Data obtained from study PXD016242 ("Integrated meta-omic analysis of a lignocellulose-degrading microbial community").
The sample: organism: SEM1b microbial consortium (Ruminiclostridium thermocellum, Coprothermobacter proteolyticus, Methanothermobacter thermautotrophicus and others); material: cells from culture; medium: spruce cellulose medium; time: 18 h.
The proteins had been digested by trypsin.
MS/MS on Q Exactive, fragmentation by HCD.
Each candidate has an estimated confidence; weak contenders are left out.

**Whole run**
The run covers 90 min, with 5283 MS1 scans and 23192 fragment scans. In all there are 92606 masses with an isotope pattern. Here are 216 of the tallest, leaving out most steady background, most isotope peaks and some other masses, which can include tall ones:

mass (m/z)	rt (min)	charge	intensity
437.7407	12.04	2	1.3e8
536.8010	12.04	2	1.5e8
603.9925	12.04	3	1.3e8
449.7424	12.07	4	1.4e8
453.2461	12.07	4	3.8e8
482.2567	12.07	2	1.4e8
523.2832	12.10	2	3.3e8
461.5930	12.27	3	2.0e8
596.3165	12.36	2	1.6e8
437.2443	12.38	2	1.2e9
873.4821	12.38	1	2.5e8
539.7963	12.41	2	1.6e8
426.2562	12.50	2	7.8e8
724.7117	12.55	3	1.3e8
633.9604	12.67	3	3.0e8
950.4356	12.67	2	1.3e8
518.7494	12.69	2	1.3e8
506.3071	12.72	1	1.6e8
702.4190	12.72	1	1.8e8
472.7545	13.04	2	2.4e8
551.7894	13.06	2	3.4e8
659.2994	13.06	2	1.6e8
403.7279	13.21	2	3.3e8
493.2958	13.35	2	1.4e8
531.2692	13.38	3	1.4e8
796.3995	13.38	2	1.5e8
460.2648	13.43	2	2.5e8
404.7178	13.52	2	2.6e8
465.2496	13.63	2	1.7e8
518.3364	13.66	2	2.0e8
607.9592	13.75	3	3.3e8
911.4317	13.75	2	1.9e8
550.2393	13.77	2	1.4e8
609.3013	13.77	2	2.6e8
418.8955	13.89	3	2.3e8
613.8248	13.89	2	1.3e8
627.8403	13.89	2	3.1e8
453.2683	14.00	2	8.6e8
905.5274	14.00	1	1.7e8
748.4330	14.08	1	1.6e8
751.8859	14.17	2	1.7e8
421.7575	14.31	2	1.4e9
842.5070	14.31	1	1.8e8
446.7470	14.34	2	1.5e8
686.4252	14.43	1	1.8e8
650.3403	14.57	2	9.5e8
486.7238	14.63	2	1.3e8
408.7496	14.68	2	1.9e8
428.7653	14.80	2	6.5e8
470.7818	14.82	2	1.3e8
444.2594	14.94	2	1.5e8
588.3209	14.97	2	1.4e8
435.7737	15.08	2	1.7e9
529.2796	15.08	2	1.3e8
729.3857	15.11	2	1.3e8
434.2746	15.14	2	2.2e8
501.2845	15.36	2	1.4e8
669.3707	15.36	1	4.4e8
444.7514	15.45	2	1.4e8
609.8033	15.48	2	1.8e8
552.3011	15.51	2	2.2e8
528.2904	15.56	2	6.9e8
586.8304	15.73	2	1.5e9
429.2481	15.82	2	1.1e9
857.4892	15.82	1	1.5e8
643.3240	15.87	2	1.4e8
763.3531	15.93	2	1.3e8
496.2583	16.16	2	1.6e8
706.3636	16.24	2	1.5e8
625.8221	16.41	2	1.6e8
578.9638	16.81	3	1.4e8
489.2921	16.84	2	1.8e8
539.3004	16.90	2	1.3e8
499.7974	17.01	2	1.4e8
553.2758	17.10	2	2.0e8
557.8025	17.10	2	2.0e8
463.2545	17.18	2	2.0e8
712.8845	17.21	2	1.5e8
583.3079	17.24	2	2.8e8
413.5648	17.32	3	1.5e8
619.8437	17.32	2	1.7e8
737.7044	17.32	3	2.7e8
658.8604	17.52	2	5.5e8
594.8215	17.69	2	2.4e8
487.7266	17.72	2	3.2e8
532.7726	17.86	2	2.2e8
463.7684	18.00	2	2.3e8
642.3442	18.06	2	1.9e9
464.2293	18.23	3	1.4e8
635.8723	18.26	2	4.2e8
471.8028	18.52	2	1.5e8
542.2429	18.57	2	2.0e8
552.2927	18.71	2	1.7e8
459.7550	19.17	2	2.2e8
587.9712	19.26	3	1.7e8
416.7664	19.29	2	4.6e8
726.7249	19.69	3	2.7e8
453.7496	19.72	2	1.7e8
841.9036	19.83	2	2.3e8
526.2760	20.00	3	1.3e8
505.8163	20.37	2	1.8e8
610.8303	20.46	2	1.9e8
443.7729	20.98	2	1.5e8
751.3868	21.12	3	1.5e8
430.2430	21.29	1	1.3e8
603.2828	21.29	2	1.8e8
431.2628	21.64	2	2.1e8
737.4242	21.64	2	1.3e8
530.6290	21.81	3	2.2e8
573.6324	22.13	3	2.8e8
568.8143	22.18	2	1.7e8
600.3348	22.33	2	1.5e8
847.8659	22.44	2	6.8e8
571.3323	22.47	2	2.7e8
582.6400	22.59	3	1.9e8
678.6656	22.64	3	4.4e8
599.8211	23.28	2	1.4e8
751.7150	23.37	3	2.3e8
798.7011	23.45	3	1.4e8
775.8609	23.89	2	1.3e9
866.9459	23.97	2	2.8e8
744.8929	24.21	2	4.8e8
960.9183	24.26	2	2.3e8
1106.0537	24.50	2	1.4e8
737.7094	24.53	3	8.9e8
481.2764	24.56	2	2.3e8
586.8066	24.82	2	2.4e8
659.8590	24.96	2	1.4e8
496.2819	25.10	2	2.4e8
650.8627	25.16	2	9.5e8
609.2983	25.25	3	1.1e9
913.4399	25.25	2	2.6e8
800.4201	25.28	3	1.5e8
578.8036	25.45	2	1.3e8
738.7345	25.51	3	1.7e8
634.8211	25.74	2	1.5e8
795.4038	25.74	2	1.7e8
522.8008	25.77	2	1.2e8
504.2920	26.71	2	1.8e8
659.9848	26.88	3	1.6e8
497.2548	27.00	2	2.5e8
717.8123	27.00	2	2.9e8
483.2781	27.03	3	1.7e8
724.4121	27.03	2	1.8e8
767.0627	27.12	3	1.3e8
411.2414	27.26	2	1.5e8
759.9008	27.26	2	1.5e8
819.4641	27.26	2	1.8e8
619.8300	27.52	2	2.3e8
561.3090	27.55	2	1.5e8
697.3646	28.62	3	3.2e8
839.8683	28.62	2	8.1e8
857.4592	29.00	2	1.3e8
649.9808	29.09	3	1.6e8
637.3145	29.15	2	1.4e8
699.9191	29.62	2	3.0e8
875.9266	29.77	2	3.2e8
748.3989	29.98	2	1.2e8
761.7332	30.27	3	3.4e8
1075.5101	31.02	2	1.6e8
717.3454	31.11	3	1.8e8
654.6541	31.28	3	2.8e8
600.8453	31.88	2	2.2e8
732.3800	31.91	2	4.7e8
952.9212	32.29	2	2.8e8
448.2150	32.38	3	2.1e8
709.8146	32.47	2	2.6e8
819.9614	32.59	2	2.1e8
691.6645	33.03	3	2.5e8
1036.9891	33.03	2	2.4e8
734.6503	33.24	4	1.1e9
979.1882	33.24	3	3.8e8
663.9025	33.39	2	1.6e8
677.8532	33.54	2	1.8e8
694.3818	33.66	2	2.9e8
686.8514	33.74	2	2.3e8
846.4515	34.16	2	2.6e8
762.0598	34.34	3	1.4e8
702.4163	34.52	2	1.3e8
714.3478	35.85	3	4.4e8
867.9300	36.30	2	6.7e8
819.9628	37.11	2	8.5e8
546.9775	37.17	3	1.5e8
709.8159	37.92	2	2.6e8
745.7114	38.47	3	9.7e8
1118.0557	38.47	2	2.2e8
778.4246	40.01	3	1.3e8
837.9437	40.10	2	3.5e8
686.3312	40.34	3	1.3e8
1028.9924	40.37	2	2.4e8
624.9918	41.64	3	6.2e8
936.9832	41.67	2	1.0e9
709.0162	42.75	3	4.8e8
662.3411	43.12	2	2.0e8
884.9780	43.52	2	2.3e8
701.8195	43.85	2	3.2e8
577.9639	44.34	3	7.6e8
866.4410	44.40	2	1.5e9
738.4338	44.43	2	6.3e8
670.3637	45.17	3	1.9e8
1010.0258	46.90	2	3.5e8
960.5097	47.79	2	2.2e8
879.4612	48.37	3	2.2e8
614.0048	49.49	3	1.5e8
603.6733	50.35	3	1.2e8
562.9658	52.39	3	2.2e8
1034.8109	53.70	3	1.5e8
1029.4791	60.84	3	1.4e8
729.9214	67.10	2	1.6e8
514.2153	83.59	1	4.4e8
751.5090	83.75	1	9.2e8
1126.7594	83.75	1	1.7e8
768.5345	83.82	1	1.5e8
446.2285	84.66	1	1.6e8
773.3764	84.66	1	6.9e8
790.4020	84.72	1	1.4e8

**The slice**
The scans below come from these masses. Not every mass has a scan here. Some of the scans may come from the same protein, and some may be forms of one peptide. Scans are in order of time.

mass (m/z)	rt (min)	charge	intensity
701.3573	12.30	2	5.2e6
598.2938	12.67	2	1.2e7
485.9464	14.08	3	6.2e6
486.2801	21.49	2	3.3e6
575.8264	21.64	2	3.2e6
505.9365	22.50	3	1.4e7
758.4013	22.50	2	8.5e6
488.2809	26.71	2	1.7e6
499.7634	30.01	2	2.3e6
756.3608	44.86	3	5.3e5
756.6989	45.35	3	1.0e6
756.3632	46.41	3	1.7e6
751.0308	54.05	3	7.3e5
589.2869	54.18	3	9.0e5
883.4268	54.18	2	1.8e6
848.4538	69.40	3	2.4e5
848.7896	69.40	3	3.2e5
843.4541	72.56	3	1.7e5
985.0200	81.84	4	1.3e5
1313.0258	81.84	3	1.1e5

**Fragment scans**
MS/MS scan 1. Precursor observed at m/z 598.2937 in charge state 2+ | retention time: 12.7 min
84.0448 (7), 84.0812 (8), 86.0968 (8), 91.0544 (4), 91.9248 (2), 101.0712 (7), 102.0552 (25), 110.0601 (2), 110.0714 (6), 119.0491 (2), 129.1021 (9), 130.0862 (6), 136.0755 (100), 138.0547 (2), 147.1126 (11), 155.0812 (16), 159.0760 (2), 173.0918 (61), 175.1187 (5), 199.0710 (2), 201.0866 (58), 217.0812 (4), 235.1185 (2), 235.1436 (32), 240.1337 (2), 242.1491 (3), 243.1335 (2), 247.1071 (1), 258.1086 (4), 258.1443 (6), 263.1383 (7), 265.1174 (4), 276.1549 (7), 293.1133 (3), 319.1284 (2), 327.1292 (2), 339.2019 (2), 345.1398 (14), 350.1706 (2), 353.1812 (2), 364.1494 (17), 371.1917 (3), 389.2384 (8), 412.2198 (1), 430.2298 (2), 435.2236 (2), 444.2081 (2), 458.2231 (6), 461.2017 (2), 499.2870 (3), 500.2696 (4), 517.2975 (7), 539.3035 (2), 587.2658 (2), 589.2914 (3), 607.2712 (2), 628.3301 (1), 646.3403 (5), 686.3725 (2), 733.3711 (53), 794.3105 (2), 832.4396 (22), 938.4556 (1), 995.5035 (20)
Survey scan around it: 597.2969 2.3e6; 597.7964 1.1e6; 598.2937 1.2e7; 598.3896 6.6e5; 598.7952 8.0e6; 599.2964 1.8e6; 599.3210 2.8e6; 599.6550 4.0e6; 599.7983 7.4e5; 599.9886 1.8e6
Identified fragments:
immonium E-H2O: 84.0448
immonium K-NH3: 84.0812
immonium L/I: 86.0968
immonium Q: 101.0712
immonium E: 102.0552
y1-H2O: 129.1021
y1-NH3: 130.0862
immonium Y: 136.0755
y1: 147.1126
a2: 173.0918
int SE-H2O: 199.0710
b2: 201.0866
int SE: 217.0812
int YV-CO: 235.1436
int QL: 242.1491
int LE: 243.1335
int EQ: 258.1086
y2-H2O: 258.1443
int YV: 263.1383
int EY-CO: 265.1174
y2: 276.1549
int EY: 293.1133
int SEQ-H2O: 327.1292
int SEQ: 345.1398
int YVS: 350.1706
int EQL-H2O: 353.1812
b3: 364.1494
int EQL: 371.1917
y3: 389.2384
int VSEQ: 444.2081
int SEQL: 458.2231
y4-H2O: 499.2870
y4-NH3: 500.2696
y4: 517.2975
prec-H2O++: 589.2914
y5-H2O: 628.3301
y5: 646.3403
y6: 733.3711
y7: 832.4396
y8: 995.5035
Best match: AEYVSEQLEK
Confidence: 0.99

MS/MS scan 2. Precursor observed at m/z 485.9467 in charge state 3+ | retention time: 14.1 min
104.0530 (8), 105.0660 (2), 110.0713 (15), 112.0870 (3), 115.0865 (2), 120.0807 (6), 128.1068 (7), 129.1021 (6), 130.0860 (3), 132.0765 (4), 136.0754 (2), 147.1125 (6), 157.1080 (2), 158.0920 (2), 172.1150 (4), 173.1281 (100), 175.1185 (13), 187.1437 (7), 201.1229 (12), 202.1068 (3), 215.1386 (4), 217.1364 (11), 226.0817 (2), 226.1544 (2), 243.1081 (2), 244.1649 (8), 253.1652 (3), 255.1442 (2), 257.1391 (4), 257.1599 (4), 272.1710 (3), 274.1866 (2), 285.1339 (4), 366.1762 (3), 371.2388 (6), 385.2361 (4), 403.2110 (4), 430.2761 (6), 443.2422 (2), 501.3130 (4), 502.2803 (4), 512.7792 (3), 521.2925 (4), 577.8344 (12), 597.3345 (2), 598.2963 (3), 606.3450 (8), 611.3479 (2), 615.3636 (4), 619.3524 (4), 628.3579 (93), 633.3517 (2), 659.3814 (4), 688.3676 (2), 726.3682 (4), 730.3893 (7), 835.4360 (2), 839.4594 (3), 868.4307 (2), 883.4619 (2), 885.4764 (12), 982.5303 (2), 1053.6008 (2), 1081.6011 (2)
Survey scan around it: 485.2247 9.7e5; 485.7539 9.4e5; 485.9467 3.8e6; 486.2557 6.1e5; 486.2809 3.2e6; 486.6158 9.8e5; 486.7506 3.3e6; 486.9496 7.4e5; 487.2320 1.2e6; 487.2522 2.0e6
Identified fragments:
immonium R-NH3: 112.0870
y1-H2O: 157.1080
y1-NH3: 158.0920
a2: 173.1281
y1: 175.1185
int IT-CO: 187.1437
b2: 201.1229
int IT: 215.1386
y2-NH3: 257.1599
y2: 274.1866
int TLR: 371.2388
y4: 430.2761
y9++: 443.2422
y5: 501.3130
y10-NH3++: 512.7792
y10++: 521.2925
y11++: 577.8344
y12-H2O++: 619.3524
y12++: 628.3579
y7: 659.3814
y9: 885.4764
Best match: SITLRPEGTAGVVR
Confidence: 0.80
Next best: SLTLRPEGTAGVVR 0.20

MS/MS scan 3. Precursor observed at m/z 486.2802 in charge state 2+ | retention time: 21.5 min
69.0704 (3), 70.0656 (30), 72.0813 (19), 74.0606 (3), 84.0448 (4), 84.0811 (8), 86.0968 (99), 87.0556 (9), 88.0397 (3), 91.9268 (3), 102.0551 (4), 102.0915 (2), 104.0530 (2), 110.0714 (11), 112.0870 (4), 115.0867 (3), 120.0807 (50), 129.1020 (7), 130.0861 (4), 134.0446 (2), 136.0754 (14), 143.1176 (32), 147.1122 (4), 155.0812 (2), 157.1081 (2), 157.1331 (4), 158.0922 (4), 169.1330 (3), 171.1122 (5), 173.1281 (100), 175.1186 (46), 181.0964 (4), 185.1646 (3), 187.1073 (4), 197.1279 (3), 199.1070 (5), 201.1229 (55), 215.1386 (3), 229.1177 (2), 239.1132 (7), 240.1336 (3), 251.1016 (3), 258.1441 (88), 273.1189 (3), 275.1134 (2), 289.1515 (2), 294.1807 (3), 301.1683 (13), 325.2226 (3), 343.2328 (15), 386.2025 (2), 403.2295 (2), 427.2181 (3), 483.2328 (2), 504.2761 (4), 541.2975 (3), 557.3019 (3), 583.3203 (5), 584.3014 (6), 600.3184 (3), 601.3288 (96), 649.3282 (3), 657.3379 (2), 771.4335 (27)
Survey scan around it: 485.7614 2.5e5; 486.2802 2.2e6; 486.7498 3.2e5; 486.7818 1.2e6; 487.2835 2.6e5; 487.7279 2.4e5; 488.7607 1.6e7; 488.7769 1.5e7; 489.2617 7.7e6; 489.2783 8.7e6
Identified fragments:
immonium P: 70.0656
immonium T: 74.0606
immonium L/I: 86.0968
immonium D: 88.0397
immonium R-NH3: 112.0870
int LG-CO: 143.1176
y1-H2O: 157.1081
y1-NH3: 158.0922
int LG: 171.1122
a2: 173.1281
y1: 175.1186
int PT-H2O: 181.0964
int TL-H2O: 197.1279
int PT: 199.1070
b2: 201.1229
int TL: 215.1386
int LD: 229.1177
b3-H2O: 240.1336
b3: 258.1441
y2-NH3: 273.1189
y5++: 301.1683
y3-NH3: 386.2025
y3: 403.2295
int PTLD: 427.2181
y4: 504.2761
y5-H2O: 583.3203
y5-NH3: 584.3014
y5: 601.3288
y7: 771.4335
Best match: SLGIPTLDR
Confidence: 0.99

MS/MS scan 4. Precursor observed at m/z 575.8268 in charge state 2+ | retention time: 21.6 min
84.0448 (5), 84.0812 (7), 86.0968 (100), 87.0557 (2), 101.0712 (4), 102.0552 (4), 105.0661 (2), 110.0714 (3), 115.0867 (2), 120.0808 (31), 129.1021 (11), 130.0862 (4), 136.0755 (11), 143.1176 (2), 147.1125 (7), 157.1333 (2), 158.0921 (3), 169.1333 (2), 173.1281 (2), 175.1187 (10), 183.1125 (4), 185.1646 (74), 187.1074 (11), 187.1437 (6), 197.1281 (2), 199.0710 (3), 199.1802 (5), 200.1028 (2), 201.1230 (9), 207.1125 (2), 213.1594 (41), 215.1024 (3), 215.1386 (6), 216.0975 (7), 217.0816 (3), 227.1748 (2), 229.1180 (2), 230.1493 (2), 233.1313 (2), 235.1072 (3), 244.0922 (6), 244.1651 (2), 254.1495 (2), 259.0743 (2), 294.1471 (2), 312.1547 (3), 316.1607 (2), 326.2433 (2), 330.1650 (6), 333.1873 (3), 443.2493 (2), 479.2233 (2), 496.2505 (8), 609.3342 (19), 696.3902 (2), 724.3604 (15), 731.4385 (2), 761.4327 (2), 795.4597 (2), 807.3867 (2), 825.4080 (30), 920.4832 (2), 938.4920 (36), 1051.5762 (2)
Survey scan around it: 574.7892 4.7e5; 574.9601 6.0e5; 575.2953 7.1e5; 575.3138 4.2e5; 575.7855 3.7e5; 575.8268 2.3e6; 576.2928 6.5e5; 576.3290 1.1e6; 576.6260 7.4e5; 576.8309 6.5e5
Identified fragments:
immonium L/I: 86.0968
immonium Y: 136.0755
y1-NH3: 158.0921
y1: 175.1187
a2: 185.1646
int IT-CO: 187.1437
int IT-H2O: 197.1281
int TD-H2O: 199.0710
int II-CO: 199.1802
int DI-CO: 201.1230
b2: 213.1594
int IT: 215.1386
int TD: 217.0816
int II: 227.1748
int DI: 229.1180
int ITD-H2O: 312.1547
y3-NH3: 316.1607
b3: 326.2433
int ITD: 330.1650
y3: 333.1873
int IITD: 443.2493
y4-NH3: 479.2233
y4: 496.2505
y5: 609.3342
y6: 724.3604
y7: 825.4080
y8-H2O: 920.4832
y8: 938.4920
y9: 1051.5762
Best match: VIITDIYSAR
Confidence: 0.99

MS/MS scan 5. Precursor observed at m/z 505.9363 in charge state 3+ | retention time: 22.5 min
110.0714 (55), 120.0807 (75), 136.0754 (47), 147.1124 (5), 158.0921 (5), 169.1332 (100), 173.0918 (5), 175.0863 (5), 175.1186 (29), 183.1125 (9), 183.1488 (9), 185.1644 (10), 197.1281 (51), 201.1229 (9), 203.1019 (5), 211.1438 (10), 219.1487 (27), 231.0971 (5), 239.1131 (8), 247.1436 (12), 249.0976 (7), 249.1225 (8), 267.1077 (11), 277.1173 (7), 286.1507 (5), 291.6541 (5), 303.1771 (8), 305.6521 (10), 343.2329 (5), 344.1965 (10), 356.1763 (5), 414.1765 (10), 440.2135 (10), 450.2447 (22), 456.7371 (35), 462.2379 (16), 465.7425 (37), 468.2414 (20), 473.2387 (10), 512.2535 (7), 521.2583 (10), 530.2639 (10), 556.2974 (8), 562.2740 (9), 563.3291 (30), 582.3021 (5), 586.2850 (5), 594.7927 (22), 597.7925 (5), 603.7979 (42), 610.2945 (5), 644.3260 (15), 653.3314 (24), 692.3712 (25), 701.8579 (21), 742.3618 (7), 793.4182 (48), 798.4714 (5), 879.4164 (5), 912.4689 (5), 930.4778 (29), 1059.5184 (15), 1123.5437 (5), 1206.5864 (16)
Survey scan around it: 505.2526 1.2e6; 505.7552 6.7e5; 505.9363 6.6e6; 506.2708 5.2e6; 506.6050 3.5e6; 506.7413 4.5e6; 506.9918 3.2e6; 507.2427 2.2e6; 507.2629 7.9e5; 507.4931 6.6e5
Identified fragments:
immonium H: 110.0714
immonium F: 120.0807
y1-NH3: 158.0921
int PV-CO: 169.1332
y1: 175.1186
a2: 183.1488
int PV: 197.1281
int TE-CO: 203.1019
b2: 211.1438
int VF-CO: 219.1487
int TE: 231.0971
int HT: 239.1131
int VF: 247.1436
int EH-H2O: 249.0976
int FE-CO: 249.1225
int EH: 267.1077
int FE: 277.1173
y2-NH3: 286.1507
y2: 303.1771
int PVF: 344.1965
int FEH: 414.1765
y3: 450.2447
y7-H2O++: 456.7371
y7++: 465.7425
y11+++: 468.2414
int PVFE: 473.2387
y8-H2O++: 521.2583
y8++: 530.2639
y4: 563.3291
y9-H2O++: 594.7927
y9++: 603.7979
int PVFEH: 610.2945
y10-H2O++: 644.3260
y10++: 653.3314
y5: 692.3712
y11++: 701.8579
y6: 793.4182
y7-H2O: 912.4689
y7: 930.4778
y8: 1059.5184
y9: 1206.5864
Best match: IPVFEHTELFQR
Confidence: 0.99

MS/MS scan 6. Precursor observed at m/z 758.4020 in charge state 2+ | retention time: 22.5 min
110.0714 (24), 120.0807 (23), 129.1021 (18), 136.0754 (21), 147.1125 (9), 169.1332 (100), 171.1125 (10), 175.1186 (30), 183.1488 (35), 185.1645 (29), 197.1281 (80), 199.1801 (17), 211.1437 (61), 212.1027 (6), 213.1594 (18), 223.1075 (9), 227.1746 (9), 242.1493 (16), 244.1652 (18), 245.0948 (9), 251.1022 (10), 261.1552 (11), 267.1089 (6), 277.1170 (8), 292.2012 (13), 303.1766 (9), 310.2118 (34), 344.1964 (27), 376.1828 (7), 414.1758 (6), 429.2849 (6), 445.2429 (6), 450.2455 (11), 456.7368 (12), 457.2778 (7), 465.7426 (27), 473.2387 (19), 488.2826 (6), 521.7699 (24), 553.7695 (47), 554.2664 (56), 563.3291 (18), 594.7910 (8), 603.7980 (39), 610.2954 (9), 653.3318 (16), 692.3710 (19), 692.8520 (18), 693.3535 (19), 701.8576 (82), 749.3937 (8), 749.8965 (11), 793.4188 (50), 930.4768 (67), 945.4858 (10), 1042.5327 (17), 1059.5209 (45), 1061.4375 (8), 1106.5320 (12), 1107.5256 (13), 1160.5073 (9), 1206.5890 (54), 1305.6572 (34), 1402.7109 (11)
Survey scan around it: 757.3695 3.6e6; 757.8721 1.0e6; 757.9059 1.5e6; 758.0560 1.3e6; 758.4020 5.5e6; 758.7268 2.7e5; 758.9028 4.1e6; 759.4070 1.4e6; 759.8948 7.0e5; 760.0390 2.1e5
The same neutral mass as scan 5, in a different charge state and at about the same time. Shared peaks include scan 5's y6, y7, y7++, y8, y9, y9++, y10++ and y11++.
Identified fragments:
immonium H: 110.0714
immonium F: 120.0807
int PV-CO: 169.1332
y1: 175.1186
a2: 183.1488
int PV: 197.1281
b2: 211.1437
int EH: 267.1089
int FE: 277.1170
b3-H2O: 292.2012
y2: 303.1766
b3: 310.2118
int PVF: 344.1964
int VFE: 376.1828
int FEH: 414.1758
a4: 429.2849
y3: 450.2455
y7-H2O++: 456.7368
b4: 457.2778
y7++: 465.7426
int PVFE: 473.2387
y4: 563.3291
y9-H2O++: 594.7910
y9++: 603.7980
int PVFEH: 610.2954
y10++: 653.3318
y5: 692.3710
y11-H2O++: 692.8520
y11-H2O++ iso1: 693.3535
y11++: 701.8576
prec-H2O++: 749.3937
prec-H2O++ iso1: 749.8965
y6: 793.4188
y7: 930.4768
y8: 1059.5209
y9: 1206.5890
y10: 1305.6572
y11: 1402.7109
Best match: IPVFEHTELFQR
Confidence: 0.99

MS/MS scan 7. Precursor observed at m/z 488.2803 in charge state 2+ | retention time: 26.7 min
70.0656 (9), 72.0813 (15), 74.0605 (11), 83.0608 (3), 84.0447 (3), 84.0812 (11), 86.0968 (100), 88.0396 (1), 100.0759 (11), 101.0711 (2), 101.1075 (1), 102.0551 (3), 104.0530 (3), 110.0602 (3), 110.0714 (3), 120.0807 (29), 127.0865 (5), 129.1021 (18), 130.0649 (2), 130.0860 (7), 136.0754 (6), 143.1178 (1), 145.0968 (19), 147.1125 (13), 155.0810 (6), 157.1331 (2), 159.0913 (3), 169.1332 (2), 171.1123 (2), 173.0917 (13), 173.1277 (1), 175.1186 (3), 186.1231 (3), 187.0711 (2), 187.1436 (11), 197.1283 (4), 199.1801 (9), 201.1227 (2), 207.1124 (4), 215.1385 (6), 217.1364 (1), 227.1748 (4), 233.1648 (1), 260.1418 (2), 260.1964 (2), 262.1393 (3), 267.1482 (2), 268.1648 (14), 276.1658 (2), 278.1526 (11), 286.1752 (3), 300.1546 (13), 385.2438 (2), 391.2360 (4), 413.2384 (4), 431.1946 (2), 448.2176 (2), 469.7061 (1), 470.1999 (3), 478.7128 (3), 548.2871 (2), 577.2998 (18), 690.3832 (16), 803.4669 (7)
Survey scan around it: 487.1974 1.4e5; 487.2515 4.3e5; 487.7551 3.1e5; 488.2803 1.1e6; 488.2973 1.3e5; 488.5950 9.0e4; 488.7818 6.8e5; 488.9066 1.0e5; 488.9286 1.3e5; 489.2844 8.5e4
Identified fragments:
immonium T: 74.0605
immonium E-H2O: 84.0447
immonium K-NH3: 84.0812
immonium L/I: 86.0968
immonium K: 101.1075
immonium E: 102.0551
immonium M: 104.0530
y1-H2O: 129.1021
y1-NH3: 130.0860
int LG-CO: 143.1178
a2: 145.0968
y1: 147.1125
b2-H2O: 155.0810
int LG: 171.1123
b2: 173.0917
int GE: 187.0711
int TL-CO: 187.1436
int TL-H2O: 197.1283
int LL-CO: 199.1801
int TL: 215.1385
int LL: 227.1748
y2-H2O: 260.1418
b3-H2O: 268.1648
y2: 278.1526
b3: 286.1752
int LGE: 300.1546
int TLLG: 385.2438
y3: 391.2360
int LLGE: 413.2384
int GEIM: 431.1946
y5: 577.2998
y6: 690.3832
y7: 803.4669
Best match: ATLLGEIMK
Confidence: 0.99

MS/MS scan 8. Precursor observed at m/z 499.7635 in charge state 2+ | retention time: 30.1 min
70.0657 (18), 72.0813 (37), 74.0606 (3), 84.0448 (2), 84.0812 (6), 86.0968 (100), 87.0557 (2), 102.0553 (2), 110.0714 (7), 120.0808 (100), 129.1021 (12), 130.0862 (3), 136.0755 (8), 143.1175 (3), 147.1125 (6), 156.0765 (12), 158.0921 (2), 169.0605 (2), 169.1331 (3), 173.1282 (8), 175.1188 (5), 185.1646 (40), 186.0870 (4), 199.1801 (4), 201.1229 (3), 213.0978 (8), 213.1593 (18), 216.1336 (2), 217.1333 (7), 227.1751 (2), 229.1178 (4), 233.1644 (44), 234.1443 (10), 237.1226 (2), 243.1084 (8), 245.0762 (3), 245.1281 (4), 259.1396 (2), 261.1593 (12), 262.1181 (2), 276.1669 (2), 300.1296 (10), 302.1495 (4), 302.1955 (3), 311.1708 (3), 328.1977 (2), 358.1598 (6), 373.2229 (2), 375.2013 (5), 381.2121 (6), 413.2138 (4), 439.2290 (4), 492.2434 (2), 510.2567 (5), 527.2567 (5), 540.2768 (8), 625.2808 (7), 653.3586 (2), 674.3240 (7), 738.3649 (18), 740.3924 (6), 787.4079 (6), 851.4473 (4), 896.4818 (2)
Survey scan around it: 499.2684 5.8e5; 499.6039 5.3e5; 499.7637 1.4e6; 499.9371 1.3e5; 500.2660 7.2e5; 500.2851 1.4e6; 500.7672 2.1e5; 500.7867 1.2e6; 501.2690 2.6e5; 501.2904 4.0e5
Identified fragments:
immonium E-H2O: 84.0448
immonium K-NH3: 84.0812
immonium L/I: 86.0968
immonium E: 102.0553
immonium F: 120.0808
y1-H2O: 129.1021
y1-NH3: 130.0862
y1: 147.1125
int LL-CO: 199.1801
int LD-CO: 201.1229
y2-H2O: 216.1336
int LL: 227.1751
int LD: 229.1178
a2: 233.1644
y2: 234.1443
int DE: 245.0762
b2: 261.1593
int LDE: 358.1598
y3: 381.2121
y4-H2O: 492.2434
y4: 510.2567
y5: 625.2808
y6: 738.3649
y7: 851.4473
Best match: FLLDEFSK
Confidence: 0.99

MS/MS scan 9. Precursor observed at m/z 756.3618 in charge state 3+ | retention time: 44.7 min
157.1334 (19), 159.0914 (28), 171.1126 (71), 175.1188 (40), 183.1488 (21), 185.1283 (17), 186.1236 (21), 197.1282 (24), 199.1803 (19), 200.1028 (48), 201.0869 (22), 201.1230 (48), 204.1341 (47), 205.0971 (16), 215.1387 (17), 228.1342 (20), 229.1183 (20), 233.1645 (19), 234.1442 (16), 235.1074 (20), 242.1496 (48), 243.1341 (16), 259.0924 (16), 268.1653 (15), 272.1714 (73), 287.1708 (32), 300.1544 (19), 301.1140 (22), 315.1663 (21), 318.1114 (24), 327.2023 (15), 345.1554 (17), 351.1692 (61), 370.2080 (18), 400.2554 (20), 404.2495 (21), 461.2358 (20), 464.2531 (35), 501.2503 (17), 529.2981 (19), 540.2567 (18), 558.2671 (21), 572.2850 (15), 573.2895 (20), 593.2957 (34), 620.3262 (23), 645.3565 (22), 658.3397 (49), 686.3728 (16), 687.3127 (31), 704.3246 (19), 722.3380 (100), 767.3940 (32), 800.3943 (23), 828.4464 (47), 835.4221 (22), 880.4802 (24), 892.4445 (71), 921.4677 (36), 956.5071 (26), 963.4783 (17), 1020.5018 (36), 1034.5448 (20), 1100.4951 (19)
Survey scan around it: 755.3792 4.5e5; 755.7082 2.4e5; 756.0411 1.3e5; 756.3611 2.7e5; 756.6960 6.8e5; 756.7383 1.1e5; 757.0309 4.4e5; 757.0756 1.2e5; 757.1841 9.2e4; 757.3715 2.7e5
Identified fragments:
b2: 171.1126
y2-H2O: 186.1236
y2: 204.1341
b3: 242.1496
y3-CH4SO: 287.1708
int ADI: 300.1544
int QGD: 301.1140
int MAD: 318.1114
y3: 351.1692
b4: 370.2080
y4-CH4SO: 400.2554
y4: 464.2531
b5: 501.2503
y5-CH4SO: 529.2981
b6: 572.2850
y5: 593.2957
y6-CH4SO: 658.3397
b7: 687.3127
y6-H2O: 704.3246
y6: 722.3380
b8: 800.3943
y8-CH4SO: 828.4464
y7: 835.4221
y8: 892.4445
y10-CH4SO: 956.5071
y9: 963.4783
y10: 1020.5018
b11: 1100.4951
Best match: GIAQMADIQGDFGAGIEELM(ox)GK
Confidence: 0.99

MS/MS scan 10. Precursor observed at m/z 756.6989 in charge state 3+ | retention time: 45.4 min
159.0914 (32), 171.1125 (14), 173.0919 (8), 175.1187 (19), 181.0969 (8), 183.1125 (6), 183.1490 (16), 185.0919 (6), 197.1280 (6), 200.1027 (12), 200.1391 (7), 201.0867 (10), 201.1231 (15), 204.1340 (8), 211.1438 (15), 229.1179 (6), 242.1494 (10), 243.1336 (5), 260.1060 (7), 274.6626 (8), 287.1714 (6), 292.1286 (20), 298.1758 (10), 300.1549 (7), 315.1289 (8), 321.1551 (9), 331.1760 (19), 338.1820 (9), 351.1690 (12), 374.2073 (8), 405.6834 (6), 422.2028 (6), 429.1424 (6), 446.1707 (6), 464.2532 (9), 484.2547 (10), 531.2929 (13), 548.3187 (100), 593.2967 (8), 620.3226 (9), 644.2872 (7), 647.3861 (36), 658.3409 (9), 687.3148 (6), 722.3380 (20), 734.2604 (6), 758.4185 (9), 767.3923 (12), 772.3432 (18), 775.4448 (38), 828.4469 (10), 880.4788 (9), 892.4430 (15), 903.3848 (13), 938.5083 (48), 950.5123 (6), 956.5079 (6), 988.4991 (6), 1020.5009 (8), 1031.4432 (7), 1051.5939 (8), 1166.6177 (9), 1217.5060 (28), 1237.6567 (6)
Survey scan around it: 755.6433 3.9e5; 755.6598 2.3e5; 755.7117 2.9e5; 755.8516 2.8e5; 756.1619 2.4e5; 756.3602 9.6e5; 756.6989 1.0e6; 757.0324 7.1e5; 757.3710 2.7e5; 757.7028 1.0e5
Identified fragments:
b2: 171.1125
y2: 204.1340
b3: 242.1494
y3-CH4SO: 287.1714
y3: 351.1690
y4: 464.2532
y5: 593.2967
y6-CH4SO: 658.3409
b7: 687.3148
y6: 722.3380
y8-CH4SO: 828.4469
y8: 892.4430
y10-CH4SO: 956.5079
y10: 1020.5009
Best match: GIAQMADIQGDFGAGIEELM(ox)GK isolated at M+1
Confidence: 0.90

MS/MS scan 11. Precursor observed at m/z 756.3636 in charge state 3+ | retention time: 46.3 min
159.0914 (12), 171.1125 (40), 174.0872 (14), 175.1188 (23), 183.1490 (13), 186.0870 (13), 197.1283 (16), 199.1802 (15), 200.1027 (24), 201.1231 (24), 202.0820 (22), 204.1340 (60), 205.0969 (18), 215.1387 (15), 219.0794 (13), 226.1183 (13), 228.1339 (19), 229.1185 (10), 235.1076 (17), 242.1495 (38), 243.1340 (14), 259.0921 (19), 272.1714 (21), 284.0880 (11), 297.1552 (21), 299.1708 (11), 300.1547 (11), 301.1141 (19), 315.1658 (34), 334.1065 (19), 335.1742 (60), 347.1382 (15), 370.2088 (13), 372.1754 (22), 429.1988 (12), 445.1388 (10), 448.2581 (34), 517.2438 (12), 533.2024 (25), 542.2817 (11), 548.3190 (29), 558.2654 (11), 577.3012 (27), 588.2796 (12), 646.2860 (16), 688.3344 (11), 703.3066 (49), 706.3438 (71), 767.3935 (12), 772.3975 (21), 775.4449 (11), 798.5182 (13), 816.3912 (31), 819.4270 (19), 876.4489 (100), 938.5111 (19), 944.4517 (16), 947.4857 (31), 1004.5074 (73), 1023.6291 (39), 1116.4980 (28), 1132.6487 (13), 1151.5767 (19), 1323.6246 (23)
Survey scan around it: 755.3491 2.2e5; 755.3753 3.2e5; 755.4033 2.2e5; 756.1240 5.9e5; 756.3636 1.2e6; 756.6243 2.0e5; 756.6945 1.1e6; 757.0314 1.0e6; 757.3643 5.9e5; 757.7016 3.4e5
Same precursor as scan 9, but 2 min later. A modification may sit on another residue here, which would move the fragments between the two sites. Recurring here: that scan's b2, b3, b4 and y2.
Identified fragments:
b2: 171.1125
int QG: 186.0870
int AQ: 200.1027
int DI-CO: 201.1231
y2: 204.1340
int FG: 205.0969
int IE-CO: 215.1387
int M(ox)A: 219.0794
int DI: 229.1185
b3: 242.1495
int IE: 243.1340
int EE: 259.0921
int IQG: 299.1708
int ADI: 300.1547
int QGD: 301.1141
int M(ox)AD: 334.1065
y3: 335.1742
int AQM(ox): 347.1382
b4: 370.2088
int IEE: 372.1754
int GIEE: 429.1988
y4: 448.2581
b5: 517.2438
y5: 577.3012
b6: 588.2796
y6-H2O: 688.3344
b7: 703.3066
y6: 706.3438
b8: 816.3912
y7: 819.4270
y8: 876.4489
b9: 944.4517
y9: 947.4857
y10: 1004.5074
b11: 1116.4980
y11: 1151.5767
y13: 1323.6246
Best match: GIAQM(ox)ADIQGDFGAGIEELMGK
Confidence: 0.99

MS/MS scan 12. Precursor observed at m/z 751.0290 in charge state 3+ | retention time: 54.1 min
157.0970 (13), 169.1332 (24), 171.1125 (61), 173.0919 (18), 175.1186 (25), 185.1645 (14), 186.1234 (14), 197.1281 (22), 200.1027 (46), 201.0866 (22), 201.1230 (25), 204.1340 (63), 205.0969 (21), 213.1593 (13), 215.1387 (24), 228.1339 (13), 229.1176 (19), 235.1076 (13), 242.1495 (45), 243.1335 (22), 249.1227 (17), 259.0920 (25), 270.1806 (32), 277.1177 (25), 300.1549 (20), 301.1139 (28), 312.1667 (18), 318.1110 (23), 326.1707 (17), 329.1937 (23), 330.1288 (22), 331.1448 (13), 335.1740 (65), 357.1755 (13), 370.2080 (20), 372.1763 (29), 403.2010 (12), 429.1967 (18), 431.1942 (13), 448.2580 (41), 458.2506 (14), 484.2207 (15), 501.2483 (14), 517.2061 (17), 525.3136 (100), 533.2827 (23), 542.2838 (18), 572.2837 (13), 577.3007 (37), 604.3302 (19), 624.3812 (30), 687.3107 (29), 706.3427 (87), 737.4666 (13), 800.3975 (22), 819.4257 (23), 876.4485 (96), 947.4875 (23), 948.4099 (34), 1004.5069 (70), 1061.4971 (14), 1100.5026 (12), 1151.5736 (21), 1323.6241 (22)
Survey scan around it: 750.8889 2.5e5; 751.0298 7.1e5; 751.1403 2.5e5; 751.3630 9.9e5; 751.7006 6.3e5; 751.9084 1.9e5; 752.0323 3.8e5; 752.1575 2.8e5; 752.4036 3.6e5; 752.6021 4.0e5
Against scan 9, this peptide measures about 16.00 Da lighter. The peaks in common include scan 9's b3, b4, b5, b6, b7, b8, b11 and y2. Moved by the same mass: scan 9's y3 to 335.1740, y4 to 448.2580, y5 to 577.3007, y6 to 706.3427, y7 to 819.4257.
Identified fragments:
b2: 171.1125
y2-H2O: 186.1234
int AQ: 200.1027
int DI-CO: 201.1230
y2: 204.1340
int FG: 205.0969
int IE-CO: 215.1387
int DI: 229.1176
b3: 242.1495
int IE: 243.1335
int EE: 259.0920
int ADI: 300.1549
int QGD: 301.1139
int MAD: 318.1110
int AQM: 331.1448
y3: 335.1740
int DIQ: 357.1755
b4: 370.2080
int IEE: 372.1763
int GIEE: 429.1967
int MADI: 431.1942
y4: 448.2580
b5-NH3: 484.2207
b5: 501.2483
b6: 572.2837
y5: 577.3007
b7: 687.3107
y6: 706.3427
b8: 800.3975
y7: 819.4257
y8: 876.4485
y9: 947.4875
y10: 1004.5069
b11: 1100.5026
y11: 1151.5736
y13: 1323.6241
Best match: GIAQMADIQGDFGAGIEELMGK
Confidence: 0.99

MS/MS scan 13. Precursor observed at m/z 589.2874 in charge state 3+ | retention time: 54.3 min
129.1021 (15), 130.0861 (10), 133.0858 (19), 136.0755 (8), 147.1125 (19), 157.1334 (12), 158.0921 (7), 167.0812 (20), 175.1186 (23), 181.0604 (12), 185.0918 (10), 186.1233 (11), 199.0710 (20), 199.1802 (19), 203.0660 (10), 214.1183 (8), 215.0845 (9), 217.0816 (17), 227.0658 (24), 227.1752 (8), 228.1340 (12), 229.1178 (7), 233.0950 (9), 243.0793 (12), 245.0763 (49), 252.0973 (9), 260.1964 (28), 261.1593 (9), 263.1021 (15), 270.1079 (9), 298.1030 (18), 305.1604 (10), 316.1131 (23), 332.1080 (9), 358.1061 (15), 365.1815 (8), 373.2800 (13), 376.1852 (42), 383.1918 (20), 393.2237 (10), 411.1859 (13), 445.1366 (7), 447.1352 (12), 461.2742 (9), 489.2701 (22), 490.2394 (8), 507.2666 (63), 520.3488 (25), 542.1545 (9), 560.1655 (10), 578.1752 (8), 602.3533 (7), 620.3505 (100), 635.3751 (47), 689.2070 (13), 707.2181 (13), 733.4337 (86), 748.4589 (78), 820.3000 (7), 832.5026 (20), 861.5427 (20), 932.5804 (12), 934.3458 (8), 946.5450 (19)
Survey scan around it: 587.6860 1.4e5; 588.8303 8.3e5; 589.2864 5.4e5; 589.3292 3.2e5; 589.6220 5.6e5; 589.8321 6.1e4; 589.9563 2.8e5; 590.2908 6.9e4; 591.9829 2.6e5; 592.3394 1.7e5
Identified fragments:
y1-NH3: 158.0921
y1: 175.1186
a2: 233.0950
b2-H2O: 243.0793
y2-NH3: 305.1604
int SDE: 332.1080
b3-H2O: 358.1061
y3: 393.2237
b4-H2O: 445.1366
int DSDE: 447.1352
y4-NH3: 490.2394
y4: 507.2666
b5-H2O: 560.1655
b5: 578.1752
y5: 620.3505
b6-H2O: 689.2070
b6: 707.2181
y6: 733.4337
b7: 820.3000
y7: 832.5026
b8: 934.3458
y8: 946.5450
Best match: EMDSDEINVLINAFR
Confidence: 0.99

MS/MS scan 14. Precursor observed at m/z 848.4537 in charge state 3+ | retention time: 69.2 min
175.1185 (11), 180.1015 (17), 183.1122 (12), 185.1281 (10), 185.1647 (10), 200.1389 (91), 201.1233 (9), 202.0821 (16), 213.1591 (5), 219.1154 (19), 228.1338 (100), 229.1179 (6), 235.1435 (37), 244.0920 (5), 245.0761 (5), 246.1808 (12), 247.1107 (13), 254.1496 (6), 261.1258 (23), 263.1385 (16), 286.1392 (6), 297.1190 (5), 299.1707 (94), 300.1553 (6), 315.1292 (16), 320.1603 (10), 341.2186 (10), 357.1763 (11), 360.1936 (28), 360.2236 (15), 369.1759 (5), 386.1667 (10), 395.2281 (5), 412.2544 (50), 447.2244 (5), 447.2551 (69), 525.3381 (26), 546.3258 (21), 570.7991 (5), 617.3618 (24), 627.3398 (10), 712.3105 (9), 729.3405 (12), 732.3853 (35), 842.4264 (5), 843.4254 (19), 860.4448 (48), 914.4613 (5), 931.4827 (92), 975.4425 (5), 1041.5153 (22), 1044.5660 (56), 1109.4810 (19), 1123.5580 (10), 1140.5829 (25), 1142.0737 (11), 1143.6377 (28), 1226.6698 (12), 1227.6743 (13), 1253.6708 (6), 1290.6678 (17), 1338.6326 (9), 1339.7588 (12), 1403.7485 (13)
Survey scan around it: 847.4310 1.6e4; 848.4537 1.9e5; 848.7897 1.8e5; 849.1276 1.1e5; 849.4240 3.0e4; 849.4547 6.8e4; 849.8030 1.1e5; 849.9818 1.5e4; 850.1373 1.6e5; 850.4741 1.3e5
Identified fragments:
int IA: 185.1281
int VI-CO: 185.1647
a2: 200.1389
int EV-CO: 201.1233
int NS: 202.0821
int VI: 213.1591
int M(ox)V-CO: 219.1154
b2: 228.1338
int EV: 229.1179
int QD: 244.0920
int DE: 245.0761
y2: 246.1808
int M(ox)V: 247.1107
int IM(ox): 261.1258
int DAV: 286.1392
b3: 299.1707
int AQD: 315.1292
int LLN: 341.2186
int VIM(ox): 360.1936
y3: 360.2236
int AQDA: 386.1667
b4-NH3: 395.2281
b4: 412.2544
y4: 447.2551
b5: 525.3381
y5: 546.3258
y6: 617.3618
y7: 732.3853
y8-NH3: 843.4254
y8: 860.4448
y9-NH3: 914.4613
y9: 931.4827
b10: 1041.5153
y10: 1044.5660
b11-NH3: 1123.5580
b11: 1140.5829
y11: 1143.6377
y12-CH4SO: 1226.6698
y12-CH4SO iso1: 1227.6743
b12: 1253.6708
y12: 1290.6678
y13-CH4SO: 1339.7588
y13: 1403.7485
Best match: NIALLNSADEVIM(ox)VLAQDAVSNVK
Confidence: 0.99

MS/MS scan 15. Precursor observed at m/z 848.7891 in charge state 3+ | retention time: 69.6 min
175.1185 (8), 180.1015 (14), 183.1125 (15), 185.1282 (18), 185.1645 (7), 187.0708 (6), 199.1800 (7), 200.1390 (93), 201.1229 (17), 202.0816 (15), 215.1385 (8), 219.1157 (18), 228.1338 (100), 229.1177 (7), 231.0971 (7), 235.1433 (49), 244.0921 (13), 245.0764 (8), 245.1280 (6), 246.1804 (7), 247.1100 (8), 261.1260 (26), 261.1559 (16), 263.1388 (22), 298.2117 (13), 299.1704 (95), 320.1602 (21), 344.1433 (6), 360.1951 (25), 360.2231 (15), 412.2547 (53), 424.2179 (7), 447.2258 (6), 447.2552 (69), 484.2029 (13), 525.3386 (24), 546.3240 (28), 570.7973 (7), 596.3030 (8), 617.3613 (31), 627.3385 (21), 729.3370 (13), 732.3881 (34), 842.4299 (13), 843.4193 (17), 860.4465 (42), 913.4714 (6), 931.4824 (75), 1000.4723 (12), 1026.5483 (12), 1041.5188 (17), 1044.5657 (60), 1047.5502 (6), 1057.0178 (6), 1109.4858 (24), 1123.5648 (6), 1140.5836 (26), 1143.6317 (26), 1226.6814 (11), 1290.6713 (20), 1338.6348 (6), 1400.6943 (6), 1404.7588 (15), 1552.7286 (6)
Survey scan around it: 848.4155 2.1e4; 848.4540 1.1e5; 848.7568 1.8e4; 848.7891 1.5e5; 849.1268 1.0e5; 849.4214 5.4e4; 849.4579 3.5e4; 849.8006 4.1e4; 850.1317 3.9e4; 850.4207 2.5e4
Identified fragments:
int IA: 185.1282
int AD: 187.0708
a2: 200.1390
int EV-CO: 201.1229
int NS: 202.0816
int M(ox)V-CO: 219.1157
b2: 228.1338
int EV: 229.1177
int QD: 244.0921
int DE: 245.0764
y2: 246.1804
int M(ox)V: 247.1100
int IM(ox): 261.1260
int IAL: 298.2117
b3: 299.1704
int DEV: 344.1433
int VIM(ox): 360.1951
y3: 360.2231
b4: 412.2547
y4: 447.2552
b5: 525.3386
y5: 546.3240
y6: 617.3613
y7: 732.3881
y8-H2O: 842.4299
y8-NH3: 843.4193
y8: 860.4465
y9-H2O: 913.4714
y9: 931.4824
y10-H2O: 1026.5483
b10: 1041.5188
y10: 1044.5657
b11-NH3: 1123.5648
b11: 1140.5836
y11: 1143.6317
y12: 1290.6713
b13: 1400.6943
Best match: NIALLNSADEVIM(ox)VLAQDAVSNVK isolated at M+1
Confidence: 0.99

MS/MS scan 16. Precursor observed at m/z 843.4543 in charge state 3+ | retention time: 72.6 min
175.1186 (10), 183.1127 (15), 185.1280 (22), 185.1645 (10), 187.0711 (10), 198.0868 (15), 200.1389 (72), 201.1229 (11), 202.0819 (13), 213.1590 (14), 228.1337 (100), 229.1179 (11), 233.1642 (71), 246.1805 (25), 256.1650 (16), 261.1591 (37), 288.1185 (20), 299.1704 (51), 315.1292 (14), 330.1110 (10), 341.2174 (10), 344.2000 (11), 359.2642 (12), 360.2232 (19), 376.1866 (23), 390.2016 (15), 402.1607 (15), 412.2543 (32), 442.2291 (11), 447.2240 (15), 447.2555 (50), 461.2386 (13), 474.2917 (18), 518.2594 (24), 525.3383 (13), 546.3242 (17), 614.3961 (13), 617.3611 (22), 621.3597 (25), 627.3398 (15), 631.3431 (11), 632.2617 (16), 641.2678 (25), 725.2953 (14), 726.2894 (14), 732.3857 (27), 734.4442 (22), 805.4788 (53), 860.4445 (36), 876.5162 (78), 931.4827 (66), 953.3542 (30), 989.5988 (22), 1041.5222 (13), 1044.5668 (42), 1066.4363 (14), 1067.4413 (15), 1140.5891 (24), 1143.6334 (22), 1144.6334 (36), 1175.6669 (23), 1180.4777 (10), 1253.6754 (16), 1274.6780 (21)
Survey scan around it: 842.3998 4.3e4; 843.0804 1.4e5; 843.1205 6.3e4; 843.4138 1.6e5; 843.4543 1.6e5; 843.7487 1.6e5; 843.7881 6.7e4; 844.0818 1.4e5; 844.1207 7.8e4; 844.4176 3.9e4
Identified fragments:
int IA: 185.1280
int VI-CO: 185.1645
int AD: 187.0711
a2: 200.1389
int EV-CO: 201.1229
int NS: 202.0819
int VI: 213.1590
b2: 228.1337
int EV: 229.1179
y2: 246.1805
b3: 299.1704
int AQD: 315.1292
int LLN: 341.2174
int VIM: 344.2000
y3: 360.2232
b4: 412.2543
y4: 447.2555
b5: 525.3383
y5: 546.3242
y6: 617.3611
y7: 732.3857
y8: 860.4445
y9: 931.4827
b10: 1041.5222
y10: 1044.5668
b11: 1140.5891
y11: 1143.6334
y11 iso1: 1144.6334
b12: 1253.6754
y12: 1274.6780
Best match: NIALLNSADEVIMVLAQDAVSNVK isolated at M+1
Confidence: 0.99

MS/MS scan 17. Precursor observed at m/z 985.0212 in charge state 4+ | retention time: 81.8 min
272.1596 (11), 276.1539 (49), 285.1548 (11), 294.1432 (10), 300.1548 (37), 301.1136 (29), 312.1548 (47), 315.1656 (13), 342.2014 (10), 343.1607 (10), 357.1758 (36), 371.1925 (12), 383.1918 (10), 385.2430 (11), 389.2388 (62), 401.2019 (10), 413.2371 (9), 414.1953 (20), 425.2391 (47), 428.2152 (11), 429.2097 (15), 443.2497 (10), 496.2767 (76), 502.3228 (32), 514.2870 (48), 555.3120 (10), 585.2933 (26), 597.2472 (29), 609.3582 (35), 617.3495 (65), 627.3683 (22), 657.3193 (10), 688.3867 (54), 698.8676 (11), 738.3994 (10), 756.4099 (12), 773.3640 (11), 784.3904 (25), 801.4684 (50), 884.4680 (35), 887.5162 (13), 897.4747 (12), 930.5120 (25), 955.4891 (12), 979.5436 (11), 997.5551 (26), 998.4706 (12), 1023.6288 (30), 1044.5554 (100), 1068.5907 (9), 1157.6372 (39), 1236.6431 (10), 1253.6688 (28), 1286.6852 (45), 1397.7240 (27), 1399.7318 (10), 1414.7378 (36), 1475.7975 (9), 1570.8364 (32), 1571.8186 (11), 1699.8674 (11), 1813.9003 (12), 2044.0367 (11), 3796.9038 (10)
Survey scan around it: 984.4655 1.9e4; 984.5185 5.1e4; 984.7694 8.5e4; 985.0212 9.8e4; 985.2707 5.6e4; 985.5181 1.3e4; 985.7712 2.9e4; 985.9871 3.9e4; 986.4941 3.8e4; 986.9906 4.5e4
Identified fragments:
int SLA: 272.1596
y2: 276.1539
int QGV: 285.1548
int AID: 300.1548
int NEG: 301.1136
b3-H2O: 312.1548
int IDI: 342.2014
int DIN: 343.1607
int INE: 357.1758
int IEQ: 371.1925
int ISLA: 385.2430
y3: 389.2388
int AIDI: 413.2371
int INEG: 414.1953
b4-H2O: 425.2391
int QAID: 428.2152
int TQQA: 429.2097
b4: 443.2497
b5-H2O: 496.2767
y4: 502.3228
b5: 514.2870
b6-H2O: 609.3582
y5: 617.3495
b6: 627.3683
y6: 688.3867
y12-H2O++: 698.8676
b7-H2O: 738.3994
b7: 756.4099
y7: 801.4684
b8: 884.4680
y8: 930.5120
y17-NH3++: 955.4891
b9-H2O: 979.5436
b9: 997.5551
y9: 1044.5554
b10: 1068.5907
y10: 1157.6372
b12-NH3: 1236.6431
b12: 1253.6688
y11: 1286.6852
y12-NH3: 1397.7240
y12: 1414.7378
y14: 1570.8364
y15: 1699.8674
y16: 1813.9003
Best match: EISLAIEQIAQGVTQQAIDINEGVQEINELADIIEK isolated at M+2
Confidence: 0.95

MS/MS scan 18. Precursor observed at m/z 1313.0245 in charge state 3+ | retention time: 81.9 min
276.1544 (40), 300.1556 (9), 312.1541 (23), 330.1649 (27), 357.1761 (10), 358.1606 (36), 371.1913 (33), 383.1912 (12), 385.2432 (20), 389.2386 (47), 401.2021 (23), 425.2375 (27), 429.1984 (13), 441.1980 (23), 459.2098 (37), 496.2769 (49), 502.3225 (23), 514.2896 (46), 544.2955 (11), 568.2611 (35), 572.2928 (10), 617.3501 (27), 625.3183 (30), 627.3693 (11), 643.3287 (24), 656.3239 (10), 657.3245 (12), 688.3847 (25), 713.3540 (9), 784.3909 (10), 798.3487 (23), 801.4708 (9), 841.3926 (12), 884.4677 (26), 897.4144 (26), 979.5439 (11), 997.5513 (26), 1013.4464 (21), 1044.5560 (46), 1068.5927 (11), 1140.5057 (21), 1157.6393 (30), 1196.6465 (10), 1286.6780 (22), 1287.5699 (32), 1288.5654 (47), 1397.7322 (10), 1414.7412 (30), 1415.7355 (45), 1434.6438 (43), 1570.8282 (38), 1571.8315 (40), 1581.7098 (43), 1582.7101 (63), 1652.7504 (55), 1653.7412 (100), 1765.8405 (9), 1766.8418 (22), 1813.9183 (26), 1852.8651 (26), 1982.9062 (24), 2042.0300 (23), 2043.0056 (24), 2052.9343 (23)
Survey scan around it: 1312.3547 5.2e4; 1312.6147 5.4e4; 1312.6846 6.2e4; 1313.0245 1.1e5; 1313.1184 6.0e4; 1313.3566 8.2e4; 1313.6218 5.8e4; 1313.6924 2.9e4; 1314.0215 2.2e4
Identified fragments:
y2: 276.1544
int AID: 300.1556
b3-H2O: 312.1541
b3: 330.1649
int INE: 357.1761
int IEQ: 371.1913
int ISLA: 385.2432
y3: 389.2386
b4-H2O: 425.2375
int ELAD: 429.1984
b5-H2O: 496.2769
y4: 502.3225
b5: 514.2896
y5: 617.3501
b6: 627.3693
y6: 688.3847
y7: 801.4708
b8: 884.4677
b9-H2O: 979.5439
b9: 997.5513
y9: 1044.5560
b10: 1068.5927
y10: 1157.6393
b11: 1196.6465
y11: 1286.6780
y12: 1414.7412
y12 iso1: 1415.7355
y14: 1570.8282
y14 iso1: 1571.8315
y16: 1813.9183
y18: 2042.0300
Best match: EISLAIEQIAQGVTQQAIDINEGVQEINELADIIEK isolated at M+2
Confidence: 0.95

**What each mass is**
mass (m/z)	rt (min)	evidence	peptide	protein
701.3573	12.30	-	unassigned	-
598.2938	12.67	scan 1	AEYVSEQLEK	AAA domain-containing protein (A3DKA7)
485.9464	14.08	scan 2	SITLRPEGTAGVVR (I or L uncertain)	hisS
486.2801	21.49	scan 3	SLGIPTLDR	murC
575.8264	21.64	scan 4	VIITDIYSAR	murC
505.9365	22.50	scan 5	IPVFEHTELFQR	hisS
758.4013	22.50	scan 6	IPVFEHTELFQR	hisS
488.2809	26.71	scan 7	ATLLGEIMK	murC
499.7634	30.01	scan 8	FLLDEFSK	murC
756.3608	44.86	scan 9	GIAQMADIQGDFGAGIEELM(ox)GK	AAA domain-containing protein (A3DKA7)
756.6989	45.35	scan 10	GIAQMADIQGDFGAGIEELM(ox)GK isolated at M+1	AAA domain-containing protein (A3DKA7)
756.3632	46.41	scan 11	GIAQM(ox)ADIQGDFGAGIEELMGK	AAA domain-containing protein (A3DKA7)
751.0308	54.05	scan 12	GIAQMADIQGDFGAGIEELMGK	AAA domain-containing protein (A3DKA7)
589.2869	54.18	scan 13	EMDSDEINVLINAFR	AAA domain-containing protein (A3DKA7)
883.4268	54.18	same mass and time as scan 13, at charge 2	EMDSDEINVLINAFR	AAA domain-containing protein (A3DKA7)
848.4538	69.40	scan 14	NIALLNSADEVIM(ox)VLAQDAVSNVK	AAA domain-containing protein (A3DKA7)
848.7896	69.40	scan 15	NIALLNSADEVIM(ox)VLAQDAVSNVK isolated at M+1	AAA domain-containing protein (A3DKA7)
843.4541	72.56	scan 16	NIALLNSADEVIMVLAQDAVSNVK isolated at M+1	AAA domain-containing protein (A3DKA7)
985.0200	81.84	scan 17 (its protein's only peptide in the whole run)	EISLAIEQIAQGVTQQAIDINEGVQEINELADIIEK isolated at M+2	Methyl-accepting chemotaxis sensory transducer (A3DJQ1) (rests on one peptide)
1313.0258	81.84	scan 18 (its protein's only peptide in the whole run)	EISLAIEQIAQGVTQQAIDINEGVQEINELADIIEK isolated at M+2	Methyl-accepting chemotaxis sensory transducer (A3DJQ1) (rests on one peptide)

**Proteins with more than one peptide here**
- Scans 1, 9, 10, 11, 12, 13, 14, 15 and 16: 4 peptides of AAA domain-containing protein (Cthe_3191, A3DKA7, Acetivibrio thermocellus). These scans cover residues 261-275, 295-328 and 381-402 of its 406 residues.
- Scans 2, 5 and 6: 2 peptides of Histidine--tRNA ligase (hisS, A3DF35, Acetivibrio thermocellus). These scans cover residues 41-52 and 75-88 of its 417 residues.
- Scans 3, 4, 7 and 8: 4 peptides of UDP-N-acetylmuramate--L-alanine ligase (murC, A3DIP6, Acetivibrio thermocellus). These scans cover residues 93-110, 374-381 and 389-398 of its 469 residues.